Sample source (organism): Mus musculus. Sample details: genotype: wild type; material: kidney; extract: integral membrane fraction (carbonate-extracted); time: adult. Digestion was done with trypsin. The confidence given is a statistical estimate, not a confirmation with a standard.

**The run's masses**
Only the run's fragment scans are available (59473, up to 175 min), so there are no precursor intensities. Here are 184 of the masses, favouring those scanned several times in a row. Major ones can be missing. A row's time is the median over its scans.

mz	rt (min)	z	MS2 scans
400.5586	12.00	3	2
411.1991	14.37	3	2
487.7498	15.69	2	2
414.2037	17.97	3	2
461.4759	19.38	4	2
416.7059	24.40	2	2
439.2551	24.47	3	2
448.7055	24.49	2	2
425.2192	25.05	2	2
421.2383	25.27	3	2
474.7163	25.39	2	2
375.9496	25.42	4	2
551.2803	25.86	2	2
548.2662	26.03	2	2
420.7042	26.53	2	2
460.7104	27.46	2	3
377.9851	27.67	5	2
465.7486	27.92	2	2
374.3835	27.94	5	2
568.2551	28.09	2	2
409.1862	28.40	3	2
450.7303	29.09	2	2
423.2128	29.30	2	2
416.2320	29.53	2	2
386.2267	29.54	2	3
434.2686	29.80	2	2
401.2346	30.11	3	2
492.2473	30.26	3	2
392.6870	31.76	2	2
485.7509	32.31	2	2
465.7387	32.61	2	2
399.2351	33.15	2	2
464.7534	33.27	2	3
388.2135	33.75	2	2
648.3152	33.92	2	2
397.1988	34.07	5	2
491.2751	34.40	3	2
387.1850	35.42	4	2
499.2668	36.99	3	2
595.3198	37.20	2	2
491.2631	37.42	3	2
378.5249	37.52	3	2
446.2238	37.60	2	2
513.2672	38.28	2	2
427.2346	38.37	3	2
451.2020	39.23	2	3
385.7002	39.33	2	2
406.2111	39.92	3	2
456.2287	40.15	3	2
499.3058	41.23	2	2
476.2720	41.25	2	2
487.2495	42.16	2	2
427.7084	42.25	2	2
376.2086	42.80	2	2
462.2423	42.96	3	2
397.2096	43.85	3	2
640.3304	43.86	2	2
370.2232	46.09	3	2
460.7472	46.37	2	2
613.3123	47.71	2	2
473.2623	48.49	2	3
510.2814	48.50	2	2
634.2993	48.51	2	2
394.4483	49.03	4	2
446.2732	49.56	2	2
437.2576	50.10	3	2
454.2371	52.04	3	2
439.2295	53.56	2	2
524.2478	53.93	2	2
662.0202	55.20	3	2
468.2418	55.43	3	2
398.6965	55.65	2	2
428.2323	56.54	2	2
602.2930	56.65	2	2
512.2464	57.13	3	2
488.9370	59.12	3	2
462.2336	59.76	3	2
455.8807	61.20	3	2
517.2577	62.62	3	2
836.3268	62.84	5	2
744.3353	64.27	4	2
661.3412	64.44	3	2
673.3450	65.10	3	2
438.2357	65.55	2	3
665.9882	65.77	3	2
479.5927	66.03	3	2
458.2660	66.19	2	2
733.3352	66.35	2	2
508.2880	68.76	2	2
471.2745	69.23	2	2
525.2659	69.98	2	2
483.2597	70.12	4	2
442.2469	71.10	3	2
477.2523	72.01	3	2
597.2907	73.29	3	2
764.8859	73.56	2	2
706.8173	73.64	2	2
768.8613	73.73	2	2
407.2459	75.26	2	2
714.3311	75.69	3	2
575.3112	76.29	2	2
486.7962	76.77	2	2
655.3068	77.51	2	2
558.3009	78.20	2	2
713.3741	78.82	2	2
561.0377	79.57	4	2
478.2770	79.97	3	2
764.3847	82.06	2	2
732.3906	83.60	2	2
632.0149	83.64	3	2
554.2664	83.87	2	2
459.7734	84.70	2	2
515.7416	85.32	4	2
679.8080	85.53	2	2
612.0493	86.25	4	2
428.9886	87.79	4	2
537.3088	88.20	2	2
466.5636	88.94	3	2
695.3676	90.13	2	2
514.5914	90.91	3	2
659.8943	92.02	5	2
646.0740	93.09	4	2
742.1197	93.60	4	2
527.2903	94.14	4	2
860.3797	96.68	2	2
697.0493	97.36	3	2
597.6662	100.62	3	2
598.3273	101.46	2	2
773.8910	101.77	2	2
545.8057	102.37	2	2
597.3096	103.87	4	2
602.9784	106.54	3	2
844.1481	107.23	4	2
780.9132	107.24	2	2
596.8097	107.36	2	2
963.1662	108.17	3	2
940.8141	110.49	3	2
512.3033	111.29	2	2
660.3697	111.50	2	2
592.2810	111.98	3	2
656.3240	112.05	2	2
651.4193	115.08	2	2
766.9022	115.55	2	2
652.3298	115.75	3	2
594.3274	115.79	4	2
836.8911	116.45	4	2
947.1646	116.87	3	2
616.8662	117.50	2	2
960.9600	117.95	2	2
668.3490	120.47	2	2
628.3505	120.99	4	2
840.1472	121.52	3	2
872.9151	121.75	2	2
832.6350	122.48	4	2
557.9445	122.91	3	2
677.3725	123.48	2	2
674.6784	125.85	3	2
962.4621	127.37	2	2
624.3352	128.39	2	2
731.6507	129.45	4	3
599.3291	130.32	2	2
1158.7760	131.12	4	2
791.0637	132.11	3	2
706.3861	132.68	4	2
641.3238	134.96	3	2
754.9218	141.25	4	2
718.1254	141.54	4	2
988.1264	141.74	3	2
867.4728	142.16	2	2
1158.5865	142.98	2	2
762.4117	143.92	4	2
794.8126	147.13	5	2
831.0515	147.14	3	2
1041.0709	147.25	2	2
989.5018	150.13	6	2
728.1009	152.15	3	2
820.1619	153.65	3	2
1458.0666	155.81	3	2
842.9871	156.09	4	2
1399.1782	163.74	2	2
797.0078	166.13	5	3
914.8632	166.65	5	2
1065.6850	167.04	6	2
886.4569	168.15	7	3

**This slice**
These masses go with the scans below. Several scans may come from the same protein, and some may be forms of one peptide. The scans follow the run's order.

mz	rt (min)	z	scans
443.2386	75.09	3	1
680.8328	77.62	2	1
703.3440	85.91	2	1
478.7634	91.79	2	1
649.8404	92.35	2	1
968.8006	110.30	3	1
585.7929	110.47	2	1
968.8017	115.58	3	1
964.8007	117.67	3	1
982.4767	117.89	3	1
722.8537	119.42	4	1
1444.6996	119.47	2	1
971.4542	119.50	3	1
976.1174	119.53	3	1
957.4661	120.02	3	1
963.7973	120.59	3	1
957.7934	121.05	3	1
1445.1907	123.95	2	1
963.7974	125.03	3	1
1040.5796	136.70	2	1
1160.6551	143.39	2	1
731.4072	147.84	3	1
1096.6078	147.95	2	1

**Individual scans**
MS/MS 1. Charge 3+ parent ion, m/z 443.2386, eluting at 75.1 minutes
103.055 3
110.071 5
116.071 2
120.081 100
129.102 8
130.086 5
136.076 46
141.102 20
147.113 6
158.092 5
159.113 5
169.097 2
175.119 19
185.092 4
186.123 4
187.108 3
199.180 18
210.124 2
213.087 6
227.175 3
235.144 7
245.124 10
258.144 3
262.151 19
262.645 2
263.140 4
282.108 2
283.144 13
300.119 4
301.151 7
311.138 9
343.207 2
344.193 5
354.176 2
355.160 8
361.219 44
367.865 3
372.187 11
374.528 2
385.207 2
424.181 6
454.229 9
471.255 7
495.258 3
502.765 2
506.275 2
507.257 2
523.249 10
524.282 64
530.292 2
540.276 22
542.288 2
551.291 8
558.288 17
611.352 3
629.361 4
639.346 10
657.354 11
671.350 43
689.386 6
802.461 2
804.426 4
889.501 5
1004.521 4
Ion assignments: 175.119 = y1, 262.151 = y2, 361.219 = y3, 524.282 = y4, 262.645 = y4(2+), 671.350 = y5, 186.123 = b1, 301.151 = b2, 372.187 = b3, 471.255 = b4, 558.288 = b5, 657.354 = b6, 804.426 = b7, 158.092 = y1-17, 245.124 = y2-17, 343.207 = y3-18, 506.275 = y4-18, 507.257 = y4-17, 354.176 = b3-18, 355.160 = b3-17, 454.229 = b4-17, 540.276 = b5-18, 639.346 = b6-18, 344.193 = a3, 530.292 = a5, 629.361 = a6, 159.113 = internal VS-28, 169.097 = internal VS-18, 187.108 = internal VS, 235.144 = internal YV-28, 258.144 = internal AVS, 263.140 = internal YV, 283.144 = internal FY-28, 311.138 = internal FY, 120.081 = immonium F, 136.076 = immonium Y
Likeliest peptide: (cam)-KDAVSVFYVSR, 0.55; else K(cam)DAVSVFYVSR, 0.35
These differ only in where the modification sits.

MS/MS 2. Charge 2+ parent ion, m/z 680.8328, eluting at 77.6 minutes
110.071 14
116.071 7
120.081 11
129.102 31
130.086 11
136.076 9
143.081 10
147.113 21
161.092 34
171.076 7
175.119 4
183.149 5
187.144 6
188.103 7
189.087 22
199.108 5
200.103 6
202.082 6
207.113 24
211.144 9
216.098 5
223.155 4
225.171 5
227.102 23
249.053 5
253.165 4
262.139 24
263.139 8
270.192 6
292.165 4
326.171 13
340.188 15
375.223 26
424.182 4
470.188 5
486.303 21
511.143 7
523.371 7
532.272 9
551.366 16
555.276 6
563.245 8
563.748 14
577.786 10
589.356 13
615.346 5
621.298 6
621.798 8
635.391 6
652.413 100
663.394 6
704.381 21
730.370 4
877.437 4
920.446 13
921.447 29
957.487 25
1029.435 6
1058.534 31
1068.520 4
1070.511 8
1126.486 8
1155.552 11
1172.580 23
Ion assignments: 147.113 = y1, 262.139 = y2, 375.223 = y3, 589.356 = y5, 704.381 = y6, 957.487 = y9, 1058.534 = y10, 1172.580 = y11, 189.087 = b2, 129.102 = y1-18, 130.086 = y1-17, 1155.552 = y11-17, 577.786 = y11-18(2+), 621.298 = y12-18(2+), 621.798 = y12-17(2+), 171.076 = b2-18, 161.092 = a2
Likeliest peptide: TSNTN(-nh3)GVDTILDK, 0.70

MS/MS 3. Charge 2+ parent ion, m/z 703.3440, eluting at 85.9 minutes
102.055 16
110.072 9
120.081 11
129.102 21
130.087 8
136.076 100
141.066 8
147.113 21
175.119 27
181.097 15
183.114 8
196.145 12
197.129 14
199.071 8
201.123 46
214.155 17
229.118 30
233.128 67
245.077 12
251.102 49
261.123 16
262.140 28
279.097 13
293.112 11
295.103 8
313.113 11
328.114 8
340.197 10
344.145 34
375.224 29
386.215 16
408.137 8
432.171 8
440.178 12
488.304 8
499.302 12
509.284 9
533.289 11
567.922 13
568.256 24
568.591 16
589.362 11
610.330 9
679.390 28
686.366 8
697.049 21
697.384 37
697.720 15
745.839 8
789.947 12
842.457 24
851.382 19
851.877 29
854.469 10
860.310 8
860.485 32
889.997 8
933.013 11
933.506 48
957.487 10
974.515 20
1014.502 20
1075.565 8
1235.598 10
Ion assignments: 147.113 = y1, 262.140 = y2, 375.224 = y3, 488.304 = y4, 589.362 = y5, 974.515 = y9, 1075.565 = y10, 432.171 = b4, 129.102 = y1-18, 130.087 = y1-17, 686.366 = y6-18, 842.457 = y8-18, 957.487 = y9-17, 199.071 = b2-18, 313.113 = b3-18, 102.055 = a1
Likeliest peptide: (fo)-TSNTNGVDTILDK, 0.85

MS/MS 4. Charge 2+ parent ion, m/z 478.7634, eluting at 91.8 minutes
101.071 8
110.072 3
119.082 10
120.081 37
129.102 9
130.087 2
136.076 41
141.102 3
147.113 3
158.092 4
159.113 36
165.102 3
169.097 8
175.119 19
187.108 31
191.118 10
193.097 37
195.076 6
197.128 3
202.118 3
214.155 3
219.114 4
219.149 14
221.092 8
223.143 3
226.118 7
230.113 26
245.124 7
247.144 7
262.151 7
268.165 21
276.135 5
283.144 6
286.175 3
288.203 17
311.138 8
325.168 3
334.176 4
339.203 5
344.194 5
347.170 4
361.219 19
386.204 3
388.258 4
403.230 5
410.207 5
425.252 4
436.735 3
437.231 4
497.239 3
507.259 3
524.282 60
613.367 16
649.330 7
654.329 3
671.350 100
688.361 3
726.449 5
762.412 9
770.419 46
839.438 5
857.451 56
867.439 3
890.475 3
Ion assignments: 175.119 = y1, 262.151 = y2, 361.219 = y3, 524.282 = y4, 671.350 = y5, 770.419 = y6, 857.451 = y7, 187.108 = b2, 286.175 = b3, 158.092 = y1-17, 245.124 = y2-17, 344.194 = y3-17, 507.259 = y4-17, 654.329 = y5-17, 839.438 = y7-18, 169.097 = b2-18, 268.165 = b3-18, 159.113 = a2, 219.149 = internal VF-28, 247.144 = internal VF, 283.144 = internal FY-28, 311.138 = internal FY, 334.176 = internal SVF, 410.207 = internal VFY, 497.239 = internal SVFY, 120.081 = immonium F, 136.076 = immonium Y
Likeliest peptide: VSVFYVSR, 0.99

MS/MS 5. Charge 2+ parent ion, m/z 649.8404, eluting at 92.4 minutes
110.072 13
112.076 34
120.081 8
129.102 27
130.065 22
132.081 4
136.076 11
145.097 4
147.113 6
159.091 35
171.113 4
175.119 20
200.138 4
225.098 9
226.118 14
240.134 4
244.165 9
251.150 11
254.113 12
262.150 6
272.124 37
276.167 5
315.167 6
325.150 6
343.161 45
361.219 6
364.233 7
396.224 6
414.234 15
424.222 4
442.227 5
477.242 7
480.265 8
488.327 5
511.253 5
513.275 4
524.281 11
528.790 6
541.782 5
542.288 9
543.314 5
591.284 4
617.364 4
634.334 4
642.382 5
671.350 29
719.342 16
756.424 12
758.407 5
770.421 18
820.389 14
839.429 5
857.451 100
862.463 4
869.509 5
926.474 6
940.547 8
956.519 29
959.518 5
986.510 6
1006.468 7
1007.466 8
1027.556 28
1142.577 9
Relative to scan 4, this peptide measures about 342.15 Da heavier. Shared peaks include scan 4's y1, y2, y3, y4, y5, y6 and y7.
Ion assignments: 175.119 = y1, 262.150 = y2, 361.219 = y3, 524.281 = y4, 671.350 = y5, 770.421 = y6, 857.451 = y7, 956.519 = y8, 1027.556 = y9, 1142.577 = y10, 272.124 = b2, 343.161 = b3, 442.227 = b4, 254.113 = b2-18, 325.150 = b3-18, 424.222 = b4-18, 511.253 = b5-18, 129.102 = a1, 315.167 = a3, 414.234 = a4, 171.113 = internal AV, 120.081 = immonium F, 136.076 = immonium Y
Likeliest peptide: K(fo)DAVSVFYVSR, 0.65; else (fo)-KDAVSVFYVSR, 0.25
These differ only in where the modification sits.

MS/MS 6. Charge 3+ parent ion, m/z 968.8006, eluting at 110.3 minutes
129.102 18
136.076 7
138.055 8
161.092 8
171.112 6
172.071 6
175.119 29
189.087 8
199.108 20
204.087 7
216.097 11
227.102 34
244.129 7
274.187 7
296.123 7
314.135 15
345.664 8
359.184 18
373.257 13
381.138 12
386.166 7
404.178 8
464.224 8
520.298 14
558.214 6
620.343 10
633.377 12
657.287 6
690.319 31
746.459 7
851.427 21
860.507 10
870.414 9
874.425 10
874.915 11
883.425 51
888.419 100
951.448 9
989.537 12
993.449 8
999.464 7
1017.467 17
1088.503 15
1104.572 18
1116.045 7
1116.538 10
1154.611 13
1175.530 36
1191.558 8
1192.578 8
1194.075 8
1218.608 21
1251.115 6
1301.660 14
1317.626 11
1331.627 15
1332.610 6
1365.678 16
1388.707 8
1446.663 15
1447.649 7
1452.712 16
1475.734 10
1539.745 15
Ion assignments: 175.119 = y1, 464.224 = y3, 690.319 = y5, 345.664 = y5(2+), 888.419 = y7, 1017.467 = y8, 1088.503 = y9, 1175.530 = y10, 1331.627 = y12, 1446.663 = y13, 1116.045 = y20(2+), 1194.075 = y22(2+), 1251.115 = y23(2+), 189.087 = b2, 404.178 = b4, 359.184 = y2-18, 870.414 = y7-18, 999.464 = y8-18, 386.166 = b4-18, 558.214 = b6-17, 657.287 = b7-17, 161.092 = a2, 171.112 = internal PT-28, 172.071 = internal NG, 199.108 = internal PT, 216.097 = internal NT, 227.102 = internal EP, 244.129 = internal DK, 296.123 = internal PES-18, 314.135 = internal PES, 1116.538 = y20(2+) isotope
Likeliest peptide: TSNTNGVDTILDKVDGVSAEPTPESW(ox)R, 0.70

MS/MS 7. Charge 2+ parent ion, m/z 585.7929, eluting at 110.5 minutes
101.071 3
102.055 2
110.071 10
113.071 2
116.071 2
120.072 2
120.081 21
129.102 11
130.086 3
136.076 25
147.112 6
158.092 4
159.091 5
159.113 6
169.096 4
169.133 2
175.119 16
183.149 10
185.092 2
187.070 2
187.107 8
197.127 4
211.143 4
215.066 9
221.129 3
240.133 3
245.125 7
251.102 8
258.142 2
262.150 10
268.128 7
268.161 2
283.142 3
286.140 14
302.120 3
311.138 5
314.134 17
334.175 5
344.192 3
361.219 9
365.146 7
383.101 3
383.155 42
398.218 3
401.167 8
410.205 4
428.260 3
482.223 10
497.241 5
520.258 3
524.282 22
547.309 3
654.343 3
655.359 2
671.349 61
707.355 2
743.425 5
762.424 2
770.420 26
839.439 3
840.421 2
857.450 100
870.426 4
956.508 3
Compared with scan 4, this peptide measures about 214.06 Da heavier. Shared peaks include scan 4's y1, y2, y3, y4, y5, y6 and y7. Shifted by that mass: scan 4's b2 to 401.167 (b4 here).
Ion assignments: 175.119 = y1, 262.150 = y2, 361.219 = y3, 524.282 = y4, 671.349 = y5, 770.420 = y6, 857.450 = y7, 215.066 = b2, 314.134 = b3, 401.167 = b4, 158.092 = y1-17, 245.125 = y2-17, 344.192 = y3-17, 839.439 = y7-18, 840.421 = y7-17, 383.155 = b4-18, 482.223 = b5-18, 187.070 = a2, 286.140 = a3, 159.113 = internal VS-28, 169.096 = internal VS-18, 187.107 = internal VS, 240.133 = internal AVS-18, 258.142 = internal AVS, 283.142 = internal FY-28, 311.138 = internal FY, 334.175 = internal SVF, 410.205 = internal VFY, 497.241 = internal SVFY, 120.081 = immonium F, 136.076 = immonium Y
Likeliest peptide: (fo)-DAVSVFYVSR, 0.90

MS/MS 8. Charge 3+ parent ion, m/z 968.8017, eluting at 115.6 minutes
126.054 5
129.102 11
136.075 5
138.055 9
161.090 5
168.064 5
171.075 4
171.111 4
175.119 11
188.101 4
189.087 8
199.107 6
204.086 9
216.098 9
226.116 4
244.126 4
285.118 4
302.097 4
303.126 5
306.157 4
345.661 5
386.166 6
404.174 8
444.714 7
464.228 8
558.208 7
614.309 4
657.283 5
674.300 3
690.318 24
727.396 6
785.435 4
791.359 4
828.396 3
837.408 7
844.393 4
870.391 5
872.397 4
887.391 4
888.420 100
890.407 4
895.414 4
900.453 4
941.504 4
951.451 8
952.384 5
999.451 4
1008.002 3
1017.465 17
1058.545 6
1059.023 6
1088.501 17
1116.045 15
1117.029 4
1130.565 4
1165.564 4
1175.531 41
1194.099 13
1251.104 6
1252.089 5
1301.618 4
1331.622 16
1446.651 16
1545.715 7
Ion assignments: 175.119 = y1, 464.228 = y3, 690.318 = y5, 345.661 = y5(2+), 791.359 = y6, 888.420 = y7, 444.714 = y7(2+), 1017.465 = y8, 1088.501 = y9, 1175.531 = y10, 1331.622 = y12, 1446.651 = y13, 1545.715 = y14, 837.408 = y15(2+), 951.451 = y17(2+), 1008.002 = y18(2+), 1058.545 = y19(2+), 1116.045 = y20(2+), 1165.564 = y21(2+), 1194.099 = y22(2+), 1251.104 = y23(2+), 1301.618 = y24(2+), 189.087 = b2, 303.126 = b3, 404.174 = b4, 674.300 = b7, 999.451 = y8-18, 828.396 = y15-18(2+), 171.075 = b2-18, 285.118 = b3-18, 386.166 = b4-18, 558.208 = b6-17, 657.283 = b7-17, 900.453 = b18-17(2+), 161.090 = a2, 171.111 = internal PT-28, 188.101 = internal NT-28, 199.107 = internal PT, 216.098 = internal NT
Likeliest peptide: TSNTNGVDTILDKVDGVSAEPTPESW(ox)R, 0.70

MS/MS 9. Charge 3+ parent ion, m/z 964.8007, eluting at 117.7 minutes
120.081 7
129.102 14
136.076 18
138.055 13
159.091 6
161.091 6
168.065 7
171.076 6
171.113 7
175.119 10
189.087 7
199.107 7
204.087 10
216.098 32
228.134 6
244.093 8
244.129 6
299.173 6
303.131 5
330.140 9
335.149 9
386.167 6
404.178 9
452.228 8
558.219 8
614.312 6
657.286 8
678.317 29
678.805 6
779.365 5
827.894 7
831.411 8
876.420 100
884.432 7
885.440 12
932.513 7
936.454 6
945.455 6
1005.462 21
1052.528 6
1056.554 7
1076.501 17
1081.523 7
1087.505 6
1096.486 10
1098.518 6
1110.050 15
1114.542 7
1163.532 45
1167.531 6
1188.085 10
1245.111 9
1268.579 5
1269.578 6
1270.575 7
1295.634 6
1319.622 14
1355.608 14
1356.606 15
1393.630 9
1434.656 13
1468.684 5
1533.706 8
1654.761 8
Ion assignments: 175.119 = y1, 452.228 = y3, 678.317 = y5, 779.365 = y6, 876.420 = y7, 1005.462 = y8, 1076.501 = y9, 1163.532 = y10, 1319.622 = y12, 1434.656 = y13, 1533.706 = y14, 831.411 = y15(2+), 1052.528 = y19(2+), 1110.050 = y20(2+), 1188.085 = y22(2+), 1245.111 = y23(2+), 1295.634 = y24(2+), 189.087 = b2, 303.131 = b3, 404.178 = b4, 936.454 = y17-18(2+), 171.076 = b2-18, 386.167 = b4-18, 558.219 = b6-17, 657.286 = b7-17, 161.091 = a2, 171.113 = internal PT-28, 199.107 = internal PT, 216.098 = internal NT, 244.129 = internal DK, 330.140 = internal NTN, 159.091 = immonium W
Likeliest peptide: TSNTNGVDTILDKVDGVSAEPTPESW(kyn)R, 0.85

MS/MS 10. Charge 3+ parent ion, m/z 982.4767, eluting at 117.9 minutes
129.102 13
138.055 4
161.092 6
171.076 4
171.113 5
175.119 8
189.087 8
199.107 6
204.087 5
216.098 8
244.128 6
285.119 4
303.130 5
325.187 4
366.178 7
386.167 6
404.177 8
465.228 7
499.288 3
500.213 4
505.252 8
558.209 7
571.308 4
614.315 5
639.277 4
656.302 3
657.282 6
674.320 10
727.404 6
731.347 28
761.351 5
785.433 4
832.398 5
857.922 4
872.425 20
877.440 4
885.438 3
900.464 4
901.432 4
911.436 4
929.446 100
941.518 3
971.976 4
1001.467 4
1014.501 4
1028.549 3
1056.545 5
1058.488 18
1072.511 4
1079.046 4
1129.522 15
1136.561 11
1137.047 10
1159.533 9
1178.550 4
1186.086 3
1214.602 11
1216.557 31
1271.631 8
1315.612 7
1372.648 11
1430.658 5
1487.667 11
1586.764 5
Ion assignments: 175.119 = y1, 731.347 = y5, 366.178 = y5(2+), 832.398 = y6, 929.446 = y7, 465.228 = y7(2+), 1058.488 = y8, 1129.522 = y9, 1216.557 = y10, 1315.612 = y11, 1372.648 = y12, 1487.667 = y13, 1586.764 = y14, 857.922 = y15(2+), 971.976 = y17(2+), 1079.046 = y19(2+), 1136.561 = y20(2+), 1186.086 = y21(2+), 1214.602 = y22(2+), 1271.631 = y23(2+), 189.087 = b2, 303.130 = b3, 404.177 = b4, 911.436 = y7-18, 171.076 = b2-18, 285.119 = b3-18, 386.167 = b4-18, 500.213 = b5-18, 558.209 = b6-17, 656.302 = b7-18, 657.282 = b7-17, 161.092 = a2, 171.113 = internal PT-28, 199.107 = internal PT, 216.098 = internal NT, 244.128 = internal DK
Likeliest peptide: TSNTNGVDTILDKVDGVSAEPTPE(cam)SWR, 0.40

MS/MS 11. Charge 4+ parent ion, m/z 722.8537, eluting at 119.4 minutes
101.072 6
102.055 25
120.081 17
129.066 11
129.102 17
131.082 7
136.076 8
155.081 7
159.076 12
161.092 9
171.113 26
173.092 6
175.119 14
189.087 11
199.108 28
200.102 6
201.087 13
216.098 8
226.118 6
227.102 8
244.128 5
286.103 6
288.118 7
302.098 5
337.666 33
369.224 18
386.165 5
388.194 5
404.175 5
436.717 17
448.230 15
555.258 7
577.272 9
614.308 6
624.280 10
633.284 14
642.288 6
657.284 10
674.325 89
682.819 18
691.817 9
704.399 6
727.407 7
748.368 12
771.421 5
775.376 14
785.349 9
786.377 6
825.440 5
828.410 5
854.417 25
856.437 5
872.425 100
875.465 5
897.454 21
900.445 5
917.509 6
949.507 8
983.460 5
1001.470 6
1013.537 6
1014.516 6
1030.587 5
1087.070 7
Relative to scan 9, the neutral mass is about 3.99 Da lighter. The peaks in common include scan 9's b2, b4 and y1. Moved by the same mass: scan 9's y3 to 448.230, y5 to 674.325, y6 to 775.376, y7 to 872.425, y8 to 1001.470.
Ion assignments: 175.119 = y1, 448.230 = y3, 577.272 = y4, 674.325 = y5, 337.666 = y5(2+), 775.376 = y6, 388.194 = y6(2+), 872.425 = y7, 436.717 = y7(2+), 1001.470 = y8, 189.087 = b2, 404.175 = b4, 854.417 = y7-18, 983.460 = y8-18, 286.103 = b3-17, 386.165 = b4-18, 657.284 = b7-17, 161.092 = a2, 131.082 = internal SA-28, 159.076 = internal SA, 171.113 = internal PT-28, 173.092 = internal AE-28, 199.108 = internal PT, 201.087 = internal AE, 216.098 = internal NT, 227.102 = internal EP, 244.128 = internal DK, 288.118 = internal SAE, 102.055 = immonium E
Likeliest peptide: TSNTNGVDTILDKVDGVSAEPTPESWR, 0.90

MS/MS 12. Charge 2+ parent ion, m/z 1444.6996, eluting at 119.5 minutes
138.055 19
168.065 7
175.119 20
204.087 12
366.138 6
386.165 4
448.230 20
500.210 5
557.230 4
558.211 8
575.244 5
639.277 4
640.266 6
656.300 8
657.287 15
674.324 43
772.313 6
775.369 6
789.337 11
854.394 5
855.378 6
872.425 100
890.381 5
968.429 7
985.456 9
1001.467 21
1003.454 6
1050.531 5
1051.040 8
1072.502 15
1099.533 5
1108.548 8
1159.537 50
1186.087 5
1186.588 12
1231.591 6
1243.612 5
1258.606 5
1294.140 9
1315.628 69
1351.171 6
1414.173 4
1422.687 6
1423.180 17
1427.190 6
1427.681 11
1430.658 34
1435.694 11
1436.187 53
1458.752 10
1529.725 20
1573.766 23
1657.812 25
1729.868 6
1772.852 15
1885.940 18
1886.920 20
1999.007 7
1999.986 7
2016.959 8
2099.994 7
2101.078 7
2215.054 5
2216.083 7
The same neutral mass as scan 11, in a different charge state and at about the same time. Shared peaks include scan 11's y1, y3, y5, y6, y7 and y8.
Ion assignments: 175.119 = y1, 448.230 = y3, 674.324 = y5, 775.369 = y6, 872.425 = y7, 1001.467 = y8, 1072.502 = y9, 1159.537 = y10, 1258.606 = y11, 1315.628 = y12, 1430.658 = y13, 1529.725 = y14, 1657.812 = y15, 1772.852 = y16, 1885.940 = y17, 1999.007 = y18, 1050.531 = y19(2+), 1186.087 = y22(2+), 575.244 = b6, 789.337 = b8, 890.381 = b9, 1003.454 = b10, 1231.591 = b12, 1458.752 = b14, 1573.766 = b15, 1729.868 = b17, 2016.959 = b20, 2215.054 = b22, 386.165 = b4-18, 500.210 = b5-18, 557.230 = b6-18, 558.211 = b6-17, 656.300 = b7-18, 657.287 = b7-17, 772.313 = b8-17, 985.456 = b10-18, 1099.533 = b11-17, 1435.694 = parent-18(2+), 1436.187 = parent-17(2+), 1051.040 = y19(2+) isotope, 1186.588 = y22(2+) isotope
Likeliest peptide: TSNTNGVDTILDKVDGVSAEPTPESWR, 0.99

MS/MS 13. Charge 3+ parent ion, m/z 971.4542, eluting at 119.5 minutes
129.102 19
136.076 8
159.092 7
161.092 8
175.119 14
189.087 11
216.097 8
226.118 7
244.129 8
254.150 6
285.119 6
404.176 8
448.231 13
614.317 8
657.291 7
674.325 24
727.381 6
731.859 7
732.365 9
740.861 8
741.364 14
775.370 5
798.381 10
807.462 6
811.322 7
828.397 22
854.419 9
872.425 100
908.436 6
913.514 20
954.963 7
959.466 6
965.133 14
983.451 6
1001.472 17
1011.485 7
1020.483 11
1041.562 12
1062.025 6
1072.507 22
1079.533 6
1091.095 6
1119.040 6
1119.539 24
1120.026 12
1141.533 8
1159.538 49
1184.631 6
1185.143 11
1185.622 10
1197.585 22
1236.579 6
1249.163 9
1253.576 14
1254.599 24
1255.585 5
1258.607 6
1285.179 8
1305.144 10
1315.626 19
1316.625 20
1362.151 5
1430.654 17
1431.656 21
Against scan 11, this peptide measures about 23.96 Da heavier. Shared peaks include that scan's b2, b4, y1, y3, y5, y6, y7 and y8.
Ion assignments: 175.119 = y1, 448.231 = y3, 674.325 = y5, 775.370 = y6, 872.425 = y7, 1001.472 = y8, 1072.507 = y9, 1159.538 = y10, 1258.607 = y11, 1315.626 = y12, 1430.654 = y13, 189.087 = b2, 404.176 = b4, 1120.026 = b22(2+), 854.419 = y7-18, 983.451 = y8-18, 1141.533 = y10-18, 285.119 = b3-18, 161.092 = a2, 216.097 = internal NT, 244.129 = internal DK, 159.092 = immonium W, 1316.625 = y12 isotope, 1431.656 = y13 isotope
Likeliest peptide: TSNTNGVDTILDKVDGVSAEPTPESWR with an aluminium ion in place of three protons (+23.958 Da); the site is not settled, 0.90

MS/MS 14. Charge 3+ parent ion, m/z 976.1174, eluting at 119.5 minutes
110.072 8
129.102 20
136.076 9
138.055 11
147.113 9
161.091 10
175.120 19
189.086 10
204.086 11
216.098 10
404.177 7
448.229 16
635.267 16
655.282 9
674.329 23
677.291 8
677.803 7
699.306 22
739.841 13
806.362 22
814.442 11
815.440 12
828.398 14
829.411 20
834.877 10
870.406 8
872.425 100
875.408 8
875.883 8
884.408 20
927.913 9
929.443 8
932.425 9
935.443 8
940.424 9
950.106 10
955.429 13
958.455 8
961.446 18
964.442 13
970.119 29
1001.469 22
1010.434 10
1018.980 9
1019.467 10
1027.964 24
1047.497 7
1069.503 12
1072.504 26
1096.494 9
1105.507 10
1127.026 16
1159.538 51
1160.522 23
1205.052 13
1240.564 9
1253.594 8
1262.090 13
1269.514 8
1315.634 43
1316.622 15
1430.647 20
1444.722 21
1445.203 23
Against scan 11, this peptide measures about 37.94 Da heavier. The peaks in common include scan 11's b2, b4, y1, y3, y5, y7 and y8.
Ion assignments: 175.120 = y1, 448.229 = y3, 674.329 = y5, 872.425 = y7, 1001.469 = y8, 1072.504 = y9, 1159.538 = y10, 1315.634 = y12, 1430.647 = y13, 829.411 = y15(2+), 1018.980 = y18(2+), 1069.503 = y19(2+), 1205.052 = y22(2+), 1262.090 = y23(2+), 189.086 = b2, 404.177 = b4, 1269.514 = b12, 699.306 = b13(2+), 806.362 = b15(2+), 834.877 = b16(2+), 884.408 = b17(2+), 927.913 = b18(2+), 1027.964 = b20(2+), 1127.026 = b22(2+), 739.841 = b14-18(2+), 875.408 = b17-18(2+), 875.883 = b17-17(2+), 161.091 = a2, 970.119 = parent-18(3+), 216.098 = internal NT
Likeliest peptide: TSNTNGVDTILDKVDGVSAEPTPESWR with a calcium ion in place of two protons (+37.947 Da); the site is not settled, 0.90

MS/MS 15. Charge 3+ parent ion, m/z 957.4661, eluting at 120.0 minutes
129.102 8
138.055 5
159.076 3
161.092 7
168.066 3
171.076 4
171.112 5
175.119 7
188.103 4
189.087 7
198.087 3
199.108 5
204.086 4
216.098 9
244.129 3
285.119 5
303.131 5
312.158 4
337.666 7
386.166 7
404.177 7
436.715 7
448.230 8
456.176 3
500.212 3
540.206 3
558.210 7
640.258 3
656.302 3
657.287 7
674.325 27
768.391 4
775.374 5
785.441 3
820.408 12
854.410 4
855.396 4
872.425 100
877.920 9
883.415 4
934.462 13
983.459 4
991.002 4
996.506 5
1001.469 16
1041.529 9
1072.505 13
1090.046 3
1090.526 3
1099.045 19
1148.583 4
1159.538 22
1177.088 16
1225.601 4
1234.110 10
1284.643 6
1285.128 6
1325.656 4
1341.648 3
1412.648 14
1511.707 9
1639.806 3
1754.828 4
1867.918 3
Against scan 12, this peptide measures about 18.01 Da lighter. Shared peaks include scan 12's y1, y3, y5, y6, y7, y8, y9 and y10. Moved by the same mass: scan 12's y13 to 1412.648, y14 to 1511.707, y15 to 1639.806, y16 to 1754.828, y17 to 1867.918.
Ion assignments: 175.119 = y1, 448.230 = y3, 674.325 = y5, 337.666 = y5(2+), 775.374 = y6, 872.425 = y7, 436.715 = y7(2+), 1001.469 = y8, 1072.505 = y9, 1159.538 = y10, 1412.648 = y13, 1511.707 = y14, 1639.806 = y15, 820.408 = y15(2+), 1754.828 = y16, 877.920 = y16(2+), 1867.918 = y17, 934.462 = y17(2+), 991.002 = y18(2+), 1041.529 = y19(2+), 1148.583 = y21(2+), 1177.088 = y22(2+), 1234.110 = y23(2+), 1284.643 = y24(2+), 1341.648 = y25(2+), 189.087 = b2, 303.131 = b3, 404.177 = b4, 854.410 = y7-18, 855.396 = y7-17, 983.459 = y8-18, 1225.601 = y23-17(2+), 171.076 = b2-18, 285.119 = b3-18, 386.166 = b4-18, 500.212 = b5-18, 558.210 = b6-17, 656.302 = b7-18, 657.287 = b7-17, 1090.526 = b22-17(2+), 161.092 = a2, 159.076 = internal SA, 171.112 = internal PT-28, 188.103 = internal NT-28, 198.087 = internal NT-18, 199.108 = internal PT, 216.098 = internal NT, 244.129 = internal DK
Likeliest peptide: TSNTNGVDTILDKVD(-h2o)GVSAEPTPESWR, 0.85

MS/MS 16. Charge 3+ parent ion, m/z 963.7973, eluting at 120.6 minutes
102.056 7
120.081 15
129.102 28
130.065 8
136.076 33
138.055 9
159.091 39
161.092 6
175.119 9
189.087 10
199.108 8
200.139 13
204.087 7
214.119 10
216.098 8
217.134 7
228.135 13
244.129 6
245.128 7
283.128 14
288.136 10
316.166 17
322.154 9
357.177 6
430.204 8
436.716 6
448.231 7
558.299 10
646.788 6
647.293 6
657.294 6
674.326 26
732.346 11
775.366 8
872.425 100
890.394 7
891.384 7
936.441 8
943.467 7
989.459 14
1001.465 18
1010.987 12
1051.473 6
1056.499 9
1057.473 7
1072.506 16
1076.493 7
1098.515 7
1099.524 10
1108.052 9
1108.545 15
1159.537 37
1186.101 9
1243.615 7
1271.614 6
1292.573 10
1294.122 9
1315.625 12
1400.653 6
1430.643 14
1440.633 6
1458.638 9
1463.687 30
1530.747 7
Compared with scan 11, the neutral mass is about 0.98 Da heavier. Recurring here: scan 11's b2, y1, y3, y5, y6, y7, y7(2+) and y8.
Ion assignments: 175.119 = y1, 448.231 = y3, 674.326 = y5, 775.366 = y6, 872.425 = y7, 436.716 = y7(2+), 1001.465 = y8, 1072.506 = y9, 1159.537 = y10, 1315.625 = y12, 1430.643 = y13, 943.467 = y17(2+), 1108.052 = y20(2+), 1186.101 = y22(2+), 1243.615 = y23(2+), 1294.122 = y24(2+), 189.087 = b2, 891.384 = b9, 1108.545 = b22(2+), 657.294 = b7-18, 1099.524 = b11-18, 936.441 = b19-17(2+), 161.092 = a2, 199.108 = internal PT, 216.098 = internal NT, 244.129 = internal DK, 102.056 = immonium E, 159.091 = immonium W
Likeliest peptide: TSNTN(deam)GVDTILDKVDGVSAEPTPESWR, 0.95

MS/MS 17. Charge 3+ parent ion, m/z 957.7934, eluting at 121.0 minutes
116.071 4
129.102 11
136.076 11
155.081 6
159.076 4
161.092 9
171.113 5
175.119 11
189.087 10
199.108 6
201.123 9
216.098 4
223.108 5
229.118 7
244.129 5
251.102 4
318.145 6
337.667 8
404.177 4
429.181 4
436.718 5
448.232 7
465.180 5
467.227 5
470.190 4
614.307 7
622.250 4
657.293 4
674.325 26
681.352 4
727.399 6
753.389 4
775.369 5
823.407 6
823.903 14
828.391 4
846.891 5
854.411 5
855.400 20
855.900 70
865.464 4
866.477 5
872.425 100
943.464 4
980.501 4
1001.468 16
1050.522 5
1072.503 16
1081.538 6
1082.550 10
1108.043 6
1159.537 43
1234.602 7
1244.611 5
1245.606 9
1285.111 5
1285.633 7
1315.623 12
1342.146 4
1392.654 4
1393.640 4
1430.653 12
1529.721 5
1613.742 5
Relative to scan 12, this peptide measures about 17.03 Da lighter. Recurring here: scan 12's y7, y8, y9, y10, y12, y13, y14 and y19(2+).
Ion assignments: 175.119 = y1, 448.232 = y3, 674.325 = y5, 337.667 = y5(2+), 775.369 = y6, 872.425 = y7, 436.718 = y7(2+), 1001.468 = y8, 1072.503 = y9, 1159.537 = y10, 1315.623 = y12, 1430.653 = y13, 1529.721 = y14, 943.464 = y17(2+), 1050.522 = y19(2+), 1108.043 = y20(2+), 1234.602 = y23(2+), 1285.111 = y24(2+), 1342.146 = y25(2+), 189.087 = b2, 404.177 = b4, 657.293 = b7, 1613.742 = b16, 854.411 = y7-18, 855.400 = y7-17, 161.092 = a2, 159.076 = internal SA, 171.113 = internal PT-28, 199.108 = internal PT, 201.123 = internal LD-28, 216.098 = internal NT, 229.118 = internal LD, 244.129 = internal DK
Likeliest peptide: TSNTN(-nh3)GVDTILDKVDGVSAEPTPESWR, 0.70

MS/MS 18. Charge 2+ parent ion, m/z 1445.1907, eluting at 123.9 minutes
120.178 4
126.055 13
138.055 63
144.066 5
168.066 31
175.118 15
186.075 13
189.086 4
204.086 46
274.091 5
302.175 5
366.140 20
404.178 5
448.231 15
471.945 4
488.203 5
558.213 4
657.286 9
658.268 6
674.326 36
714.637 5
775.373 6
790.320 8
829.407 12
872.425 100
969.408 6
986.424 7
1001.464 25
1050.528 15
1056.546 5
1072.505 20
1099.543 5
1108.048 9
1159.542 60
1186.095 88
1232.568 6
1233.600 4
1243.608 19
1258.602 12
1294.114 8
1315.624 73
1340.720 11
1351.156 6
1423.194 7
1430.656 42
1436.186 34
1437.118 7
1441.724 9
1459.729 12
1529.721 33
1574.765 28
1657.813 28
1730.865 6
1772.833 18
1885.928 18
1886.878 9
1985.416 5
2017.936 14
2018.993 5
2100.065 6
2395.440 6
The same neutral mass as scan 16, in a different charge state, but 3 min later. The peaks in common include that scan's y9, y10, y12, y13, y20(2+), y22(2+), y23(2+) and y24(2+).
Ion assignments: 175.118 = y1, 448.231 = y3, 674.326 = y5, 775.373 = y6, 872.425 = y7, 1001.464 = y8, 1072.505 = y9, 1159.542 = y10, 1258.602 = y11, 1315.624 = y12, 1430.656 = y13, 1529.721 = y14, 1657.813 = y15, 829.407 = y15(2+), 1772.833 = y16, 1885.928 = y17, 2100.065 = y19, 1050.528 = y19(2+), 1108.048 = y20(2+), 1186.095 = y22(2+), 1243.608 = y23(2+), 1294.114 = y24(2+), 1351.156 = y25(2+), 189.086 = b2, 404.178 = b4, 790.320 = b8, 1232.568 = b12, 1459.729 = b14, 1574.765 = b15, 1730.865 = b17, 2017.936 = b20, 558.213 = b6-18, 657.286 = b7-18, 658.268 = b7-17, 1099.543 = b11-18, 1441.724 = b14-18, 1436.186 = parent-18(2+)
Likeliest peptide: TSNTN(deam)GVDTILDKVDGVSAEPTPESWR, 0.98

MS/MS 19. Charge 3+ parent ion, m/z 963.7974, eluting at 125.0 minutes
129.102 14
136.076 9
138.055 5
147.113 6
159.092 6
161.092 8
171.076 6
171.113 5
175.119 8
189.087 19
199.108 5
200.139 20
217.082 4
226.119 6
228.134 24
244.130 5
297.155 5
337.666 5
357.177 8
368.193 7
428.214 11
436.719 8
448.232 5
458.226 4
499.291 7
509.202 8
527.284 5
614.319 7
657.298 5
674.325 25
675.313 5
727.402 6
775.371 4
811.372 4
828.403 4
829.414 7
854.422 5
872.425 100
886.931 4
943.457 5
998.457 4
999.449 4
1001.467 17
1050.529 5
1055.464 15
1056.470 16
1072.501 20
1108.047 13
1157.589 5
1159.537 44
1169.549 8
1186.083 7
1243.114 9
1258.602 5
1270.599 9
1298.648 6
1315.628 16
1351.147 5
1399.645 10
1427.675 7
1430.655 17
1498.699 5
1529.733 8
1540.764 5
The same precursor as scan 16, but 4 min later. A modification may sit on another residue here, which would move the fragments between the two sites. Shared peaks include that scan's y8, y9, y10, y12, y13, y17(2+), y20(2+) and y22(2+).
Ion assignments: 175.119 = y1, 448.232 = y3, 674.325 = y5, 337.666 = y5(2+), 775.371 = y6, 872.425 = y7, 436.719 = y7(2+), 1001.467 = y8, 1072.501 = y9, 1159.537 = y10, 1258.602 = y11, 1315.628 = y12, 1430.655 = y13, 1529.733 = y14, 829.414 = y15(2+), 886.931 = y16(2+), 943.457 = y17(2+), 1050.529 = y19(2+), 1108.047 = y20(2+), 1157.589 = y21(2+), 1186.083 = y22(2+), 1243.114 = y23(2+), 1351.147 = y25(2+), 189.087 = b2, 657.298 = y5-17, 854.422 = y7-18, 1055.464 = y9-17, 171.076 = b2-18, 161.092 = a2, 171.113 = internal PT-28, 199.108 = internal PT, 217.082 = internal N(deam)T, 244.130 = internal DK, 458.226 = internal DKVD, 159.092 = immonium W, 1056.470 = y9-17 isotope
Likeliest peptide: TSN(deam)TNGVDTILDKVDGVSAEPTPESWR, 0.60; else TSNTN(deam)GVDTILDKVDGVSAEPTPESWR, 0.35
These differ only in where the modification sits.

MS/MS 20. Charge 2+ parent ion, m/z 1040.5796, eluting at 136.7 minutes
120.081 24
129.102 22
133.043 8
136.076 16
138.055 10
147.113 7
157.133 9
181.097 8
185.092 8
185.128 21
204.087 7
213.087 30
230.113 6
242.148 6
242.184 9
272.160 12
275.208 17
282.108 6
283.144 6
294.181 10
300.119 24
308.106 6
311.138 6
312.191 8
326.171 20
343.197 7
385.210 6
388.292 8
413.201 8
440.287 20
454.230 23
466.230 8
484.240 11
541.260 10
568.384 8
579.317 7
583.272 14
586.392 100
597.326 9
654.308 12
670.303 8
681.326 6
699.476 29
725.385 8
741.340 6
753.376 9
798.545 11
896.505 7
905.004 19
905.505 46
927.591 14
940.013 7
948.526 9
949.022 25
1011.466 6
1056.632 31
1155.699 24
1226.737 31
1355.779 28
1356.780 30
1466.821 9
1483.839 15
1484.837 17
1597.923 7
Ion assignments: 147.113 = y1, 275.208 = y2, 388.292 = y3, 586.392 = y5, 699.476 = y6, 798.545 = y7, 927.591 = y8, 1056.632 = y9, 1155.699 = y10, 1226.737 = y11, 1355.779 = y12, 1483.839 = y13, 905.004 = y16(2+), 948.526 = y17(2+), 185.128 = b2, 272.160 = b3, 484.240 = b5, 597.326 = b6, 725.385 = b7, 129.102 = y1-18, 568.384 = y5-18, 1466.821 = y13-17, 940.013 = y17-17(2+), 466.230 = b5-18, 579.317 = b6-18, 157.133 = a2, 185.092 = internal SP, 213.087 = internal PD, 242.148 = internal LQ, 242.184 = internal LK, 282.108 = internal SPD-18, 294.181 = internal LPT-18, 300.119 = internal SPD, 312.191 = internal LPT, 326.171 = internal PDL, 413.201 = internal SPDL, 440.287 = internal PTLK, 454.230 = internal PDLQ, 583.272 = internal PDLQE, 654.308 = internal PDLQEA, 1356.780 = y12 isotope, 1484.837 = y13 isotope
Likeliest peptide: LASPDLQEAVEEVLPTLKK, 0.99

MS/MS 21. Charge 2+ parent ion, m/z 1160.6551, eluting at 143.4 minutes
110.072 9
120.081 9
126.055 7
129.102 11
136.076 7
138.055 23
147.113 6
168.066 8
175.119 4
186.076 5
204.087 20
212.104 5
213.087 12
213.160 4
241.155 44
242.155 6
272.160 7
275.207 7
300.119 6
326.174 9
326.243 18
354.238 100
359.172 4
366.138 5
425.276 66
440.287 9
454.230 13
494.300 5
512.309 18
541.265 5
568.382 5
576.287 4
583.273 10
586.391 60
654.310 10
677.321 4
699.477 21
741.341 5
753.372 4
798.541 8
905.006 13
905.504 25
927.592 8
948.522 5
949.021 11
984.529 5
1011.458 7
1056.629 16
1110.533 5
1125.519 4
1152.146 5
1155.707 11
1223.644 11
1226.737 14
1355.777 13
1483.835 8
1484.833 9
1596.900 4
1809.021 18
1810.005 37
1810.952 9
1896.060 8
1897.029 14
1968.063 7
Relative to scan 20, this peptide measures about 240.15 Da heavier. The peaks in common include scan 20's y8, y9, y10, y11, y12, y13, y16(2+) and y17(2+). Shifted by that mass: that scan's b2 to 425.276 (b4 here), b3 to 512.309 (b5 here).
Ion assignments: 147.113 = y1, 275.207 = y2, 586.391 = y5, 699.477 = y6, 798.541 = y7, 927.592 = y8, 1056.629 = y9, 1155.707 = y10, 1226.737 = y11, 1355.777 = y12, 1483.835 = y13, 905.006 = y16(2+), 948.522 = y17(2+), 241.155 = b2, 354.238 = b3, 425.276 = b4, 512.309 = b5, 129.102 = y1-18, 568.382 = y5-18, 494.300 = b5-18, 213.160 = a2, 326.243 = a3, 1152.146 = parent-17(2+), 213.087 = internal PD, 272.160 = internal LAS, 300.119 = internal SPD, 326.174 = internal PDL, 440.287 = internal PTLK, 454.230 = internal PDLQ, 583.273 = internal PDLQE, 654.310 = internal PDLQEA, 905.504 = y16(2+) isotope, 1484.833 = y13 isotope
Likeliest peptide: (fo)-VLLASPDLQEAVEEVLPTLKK, 0.90

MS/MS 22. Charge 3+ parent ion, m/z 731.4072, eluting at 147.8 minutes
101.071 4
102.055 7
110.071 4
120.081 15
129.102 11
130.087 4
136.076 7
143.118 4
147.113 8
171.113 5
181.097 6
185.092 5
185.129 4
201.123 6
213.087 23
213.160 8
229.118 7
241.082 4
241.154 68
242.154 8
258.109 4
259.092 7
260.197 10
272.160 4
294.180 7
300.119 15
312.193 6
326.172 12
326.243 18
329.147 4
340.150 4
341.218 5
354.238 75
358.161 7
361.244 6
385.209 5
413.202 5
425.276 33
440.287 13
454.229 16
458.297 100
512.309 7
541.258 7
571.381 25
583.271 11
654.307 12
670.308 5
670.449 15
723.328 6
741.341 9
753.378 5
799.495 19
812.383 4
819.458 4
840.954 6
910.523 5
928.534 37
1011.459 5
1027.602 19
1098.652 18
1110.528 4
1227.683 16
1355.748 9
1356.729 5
Compared with scan 21, this peptide measures about 128.10 Da lighter. Recurring here: that scan's b2, b3, b4, b5 and y1. Moved by the same mass: that scan's y5 to 458.297 (y4 here), y6 to 571.381 (y5 here), y7 to 670.449 (y6 here), y8 to 799.495 (y7 here), y9 to 928.534 (y8 here).
Ion assignments: 147.113 = y1, 260.197 = y2, 361.244 = y3, 458.297 = y4, 571.381 = y5, 670.449 = y6, 799.495 = y7, 928.534 = y8, 1027.602 = y9, 1227.683 = y11, 1355.748 = y12, 840.954 = y15(2+), 241.154 = b2, 354.238 = b3, 425.276 = b4, 512.309 = b5, 129.102 = y1-18, 130.087 = y1-17, 440.287 = y4-18, 910.523 = y8-18, 819.458 = b8-18, 213.160 = a2, 326.243 = a3, 143.118 = internal AV-28, 171.113 = internal AV, 185.092 = internal SP, 185.129 = internal LA, 201.123 = internal DL-28, 213.087 = internal PD, 229.118 = internal DL, 241.082 = internal EE-18, 258.109 = internal QE, 259.092 = internal EE, 272.160 = internal LAS, 294.180 = internal LPT-18, 300.119 = internal SPD, 312.193 = internal LPT, 326.172 = internal PDL, 329.147 = internal QEA, 340.150 = internal VEE-18, 358.161 = internal VEE, 413.202 = internal SPDL, 454.229 = internal PDLQ, 583.271 = internal PDLQE, 654.307 = internal PDLQEA, 101.071 = immonium Q, 102.055 = immonium E
Likeliest peptide: (fo)-VLLASPDLQEAVEEVLPTLK, 0.85

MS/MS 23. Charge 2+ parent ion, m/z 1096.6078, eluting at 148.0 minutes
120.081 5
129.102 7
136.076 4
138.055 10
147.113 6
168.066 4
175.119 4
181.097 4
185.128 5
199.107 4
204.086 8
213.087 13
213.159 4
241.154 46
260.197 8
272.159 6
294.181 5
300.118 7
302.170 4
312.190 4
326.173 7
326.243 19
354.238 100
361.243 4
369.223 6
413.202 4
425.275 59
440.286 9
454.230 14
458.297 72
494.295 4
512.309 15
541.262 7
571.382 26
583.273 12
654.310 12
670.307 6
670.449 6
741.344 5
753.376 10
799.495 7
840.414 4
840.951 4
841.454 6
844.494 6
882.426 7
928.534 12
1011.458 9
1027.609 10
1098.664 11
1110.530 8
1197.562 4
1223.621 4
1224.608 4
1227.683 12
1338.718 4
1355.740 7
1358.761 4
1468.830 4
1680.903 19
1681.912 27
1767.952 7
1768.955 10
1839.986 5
Same neutral mass as scan 22, in a different charge state and at about the same time. Recurring here: scan 22's y5, y6, y7, y8, y9, y11, y12 and y15(2+).
Ion assignments: 147.113 = y1, 260.197 = y2, 361.243 = y3, 458.297 = y4, 571.382 = y5, 670.449 = y6, 799.495 = y7, 928.534 = y8, 1027.609 = y9, 1227.683 = y11, 1355.740 = y12, 1468.830 = y13, 1680.903 = y15, 840.951 = y15(2+), 241.154 = b2, 354.238 = b3, 425.275 = b4, 512.309 = b5, 129.102 = y1-18, 440.286 = y4-18, 1338.718 = y12-17, 494.295 = b5-18, 213.159 = a2, 326.243 = a3, 181.097 = internal PT-18, 185.128 = internal LA, 199.107 = internal PT, 213.087 = internal PD, 272.159 = internal LAS, 294.181 = internal LPT-18, 300.118 = internal SPD, 312.190 = internal LPT, 326.173 = internal PDL, 413.202 = internal SPDL, 454.230 = internal PDLQ, 583.273 = internal PDLQE, 654.310 = internal PDLQEA, 841.454 = y15(2+) isotope, 1681.912 = y15 isotope
Likeliest peptide: (fo)-VLLASPDLQEAVEEVLPTLK, 0.90

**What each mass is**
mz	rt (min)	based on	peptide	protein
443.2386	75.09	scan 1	(cam)-KDAVSVFYVSR (site uncertain)	Slc27a2
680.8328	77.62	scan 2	TSNTN(-nh3)GVDTILDK (uncertain)	Slc27a2, if the peptide is right
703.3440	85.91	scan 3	(fo)-TSNTNGVDTILDK	Slc27a2
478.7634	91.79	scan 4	VSVFYVSR	Slc27a2
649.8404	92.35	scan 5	K(fo)DAVSVFYVSR (site uncertain)	Slc27a2
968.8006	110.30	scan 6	TSNTNGVDTILDKVDGVSAEPTPESW(ox)R (uncertain)	Slc27a2, if the peptide is right
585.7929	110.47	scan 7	(fo)-DAVSVFYVSR	Slc27a2
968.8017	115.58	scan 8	TSNTNGVDTILDKVDGVSAEPTPESW(ox)R (uncertain)	Slc27a2, if the peptide is right
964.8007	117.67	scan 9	TSNTNGVDTILDKVDGVSAEPTPESW(kyn)R	Slc27a2
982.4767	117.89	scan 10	TSNTNGVDTILDKVDGVSAEPTPE(cam)SWR (only a guess)	Slc27a2, if the peptide is right
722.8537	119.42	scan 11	TSNTNGVDTILDKVDGVSAEPTPESWR	Slc27a2
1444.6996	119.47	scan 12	TSNTNGVDTILDKVDGVSAEPTPESWR	Slc27a2
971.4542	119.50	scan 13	TSNTNGVDTILDKVDGVSAEPTPESWR, carrying an aluminium ion in place of three protons (+23.958 Da) at an undetermined site	Slc27a2
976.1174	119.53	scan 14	TSNTNGVDTILDKVDGVSAEPTPESWR + a calcium ion in place of two protons (+37.947 Da) (site open)	Slc27a2
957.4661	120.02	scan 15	TSNTNGVDTILDKVD(-h2o)GVSAEPTPESWR	Slc27a2
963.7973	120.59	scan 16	TSNTN(deam)GVDTILDKVDGVSAEPTPESWR	Slc27a2
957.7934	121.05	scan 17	TSNTN(-nh3)GVDTILDKVDGVSAEPTPESWR (uncertain)	Slc27a2, if the peptide is right
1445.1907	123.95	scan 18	TSNTN(deam)GVDTILDKVDGVSAEPTPESWR	Slc27a2
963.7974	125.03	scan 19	TSN(deam)TNGVDTILDKVDGVSAEPTPESWR (site uncertain)	Slc27a2
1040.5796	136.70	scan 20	LASPDLQEAVEEVLPTLKK	Slc27a2
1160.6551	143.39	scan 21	(fo)-VLLASPDLQEAVEEVLPTLKK	Slc27a2
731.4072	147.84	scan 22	(fo)-VLLASPDLQEAVEEVLPTLK	Slc27a2
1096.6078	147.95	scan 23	(fo)-VLLASPDLQEAVEEVLPTLK	Slc27a2

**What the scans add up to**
- Scans 1, 3, 4, 5, 7, 9, 11, 12, 13, 14, 15, 16, 18, 19, 20, 21, 22 and 23: 8 peptides of Long-chain fatty acid transport protein 2 (Slc27a2, O35488). These scans cover residues 154-211 of its 620 residues. Scans 2, 6, 8, 10 and 17 may belong here too.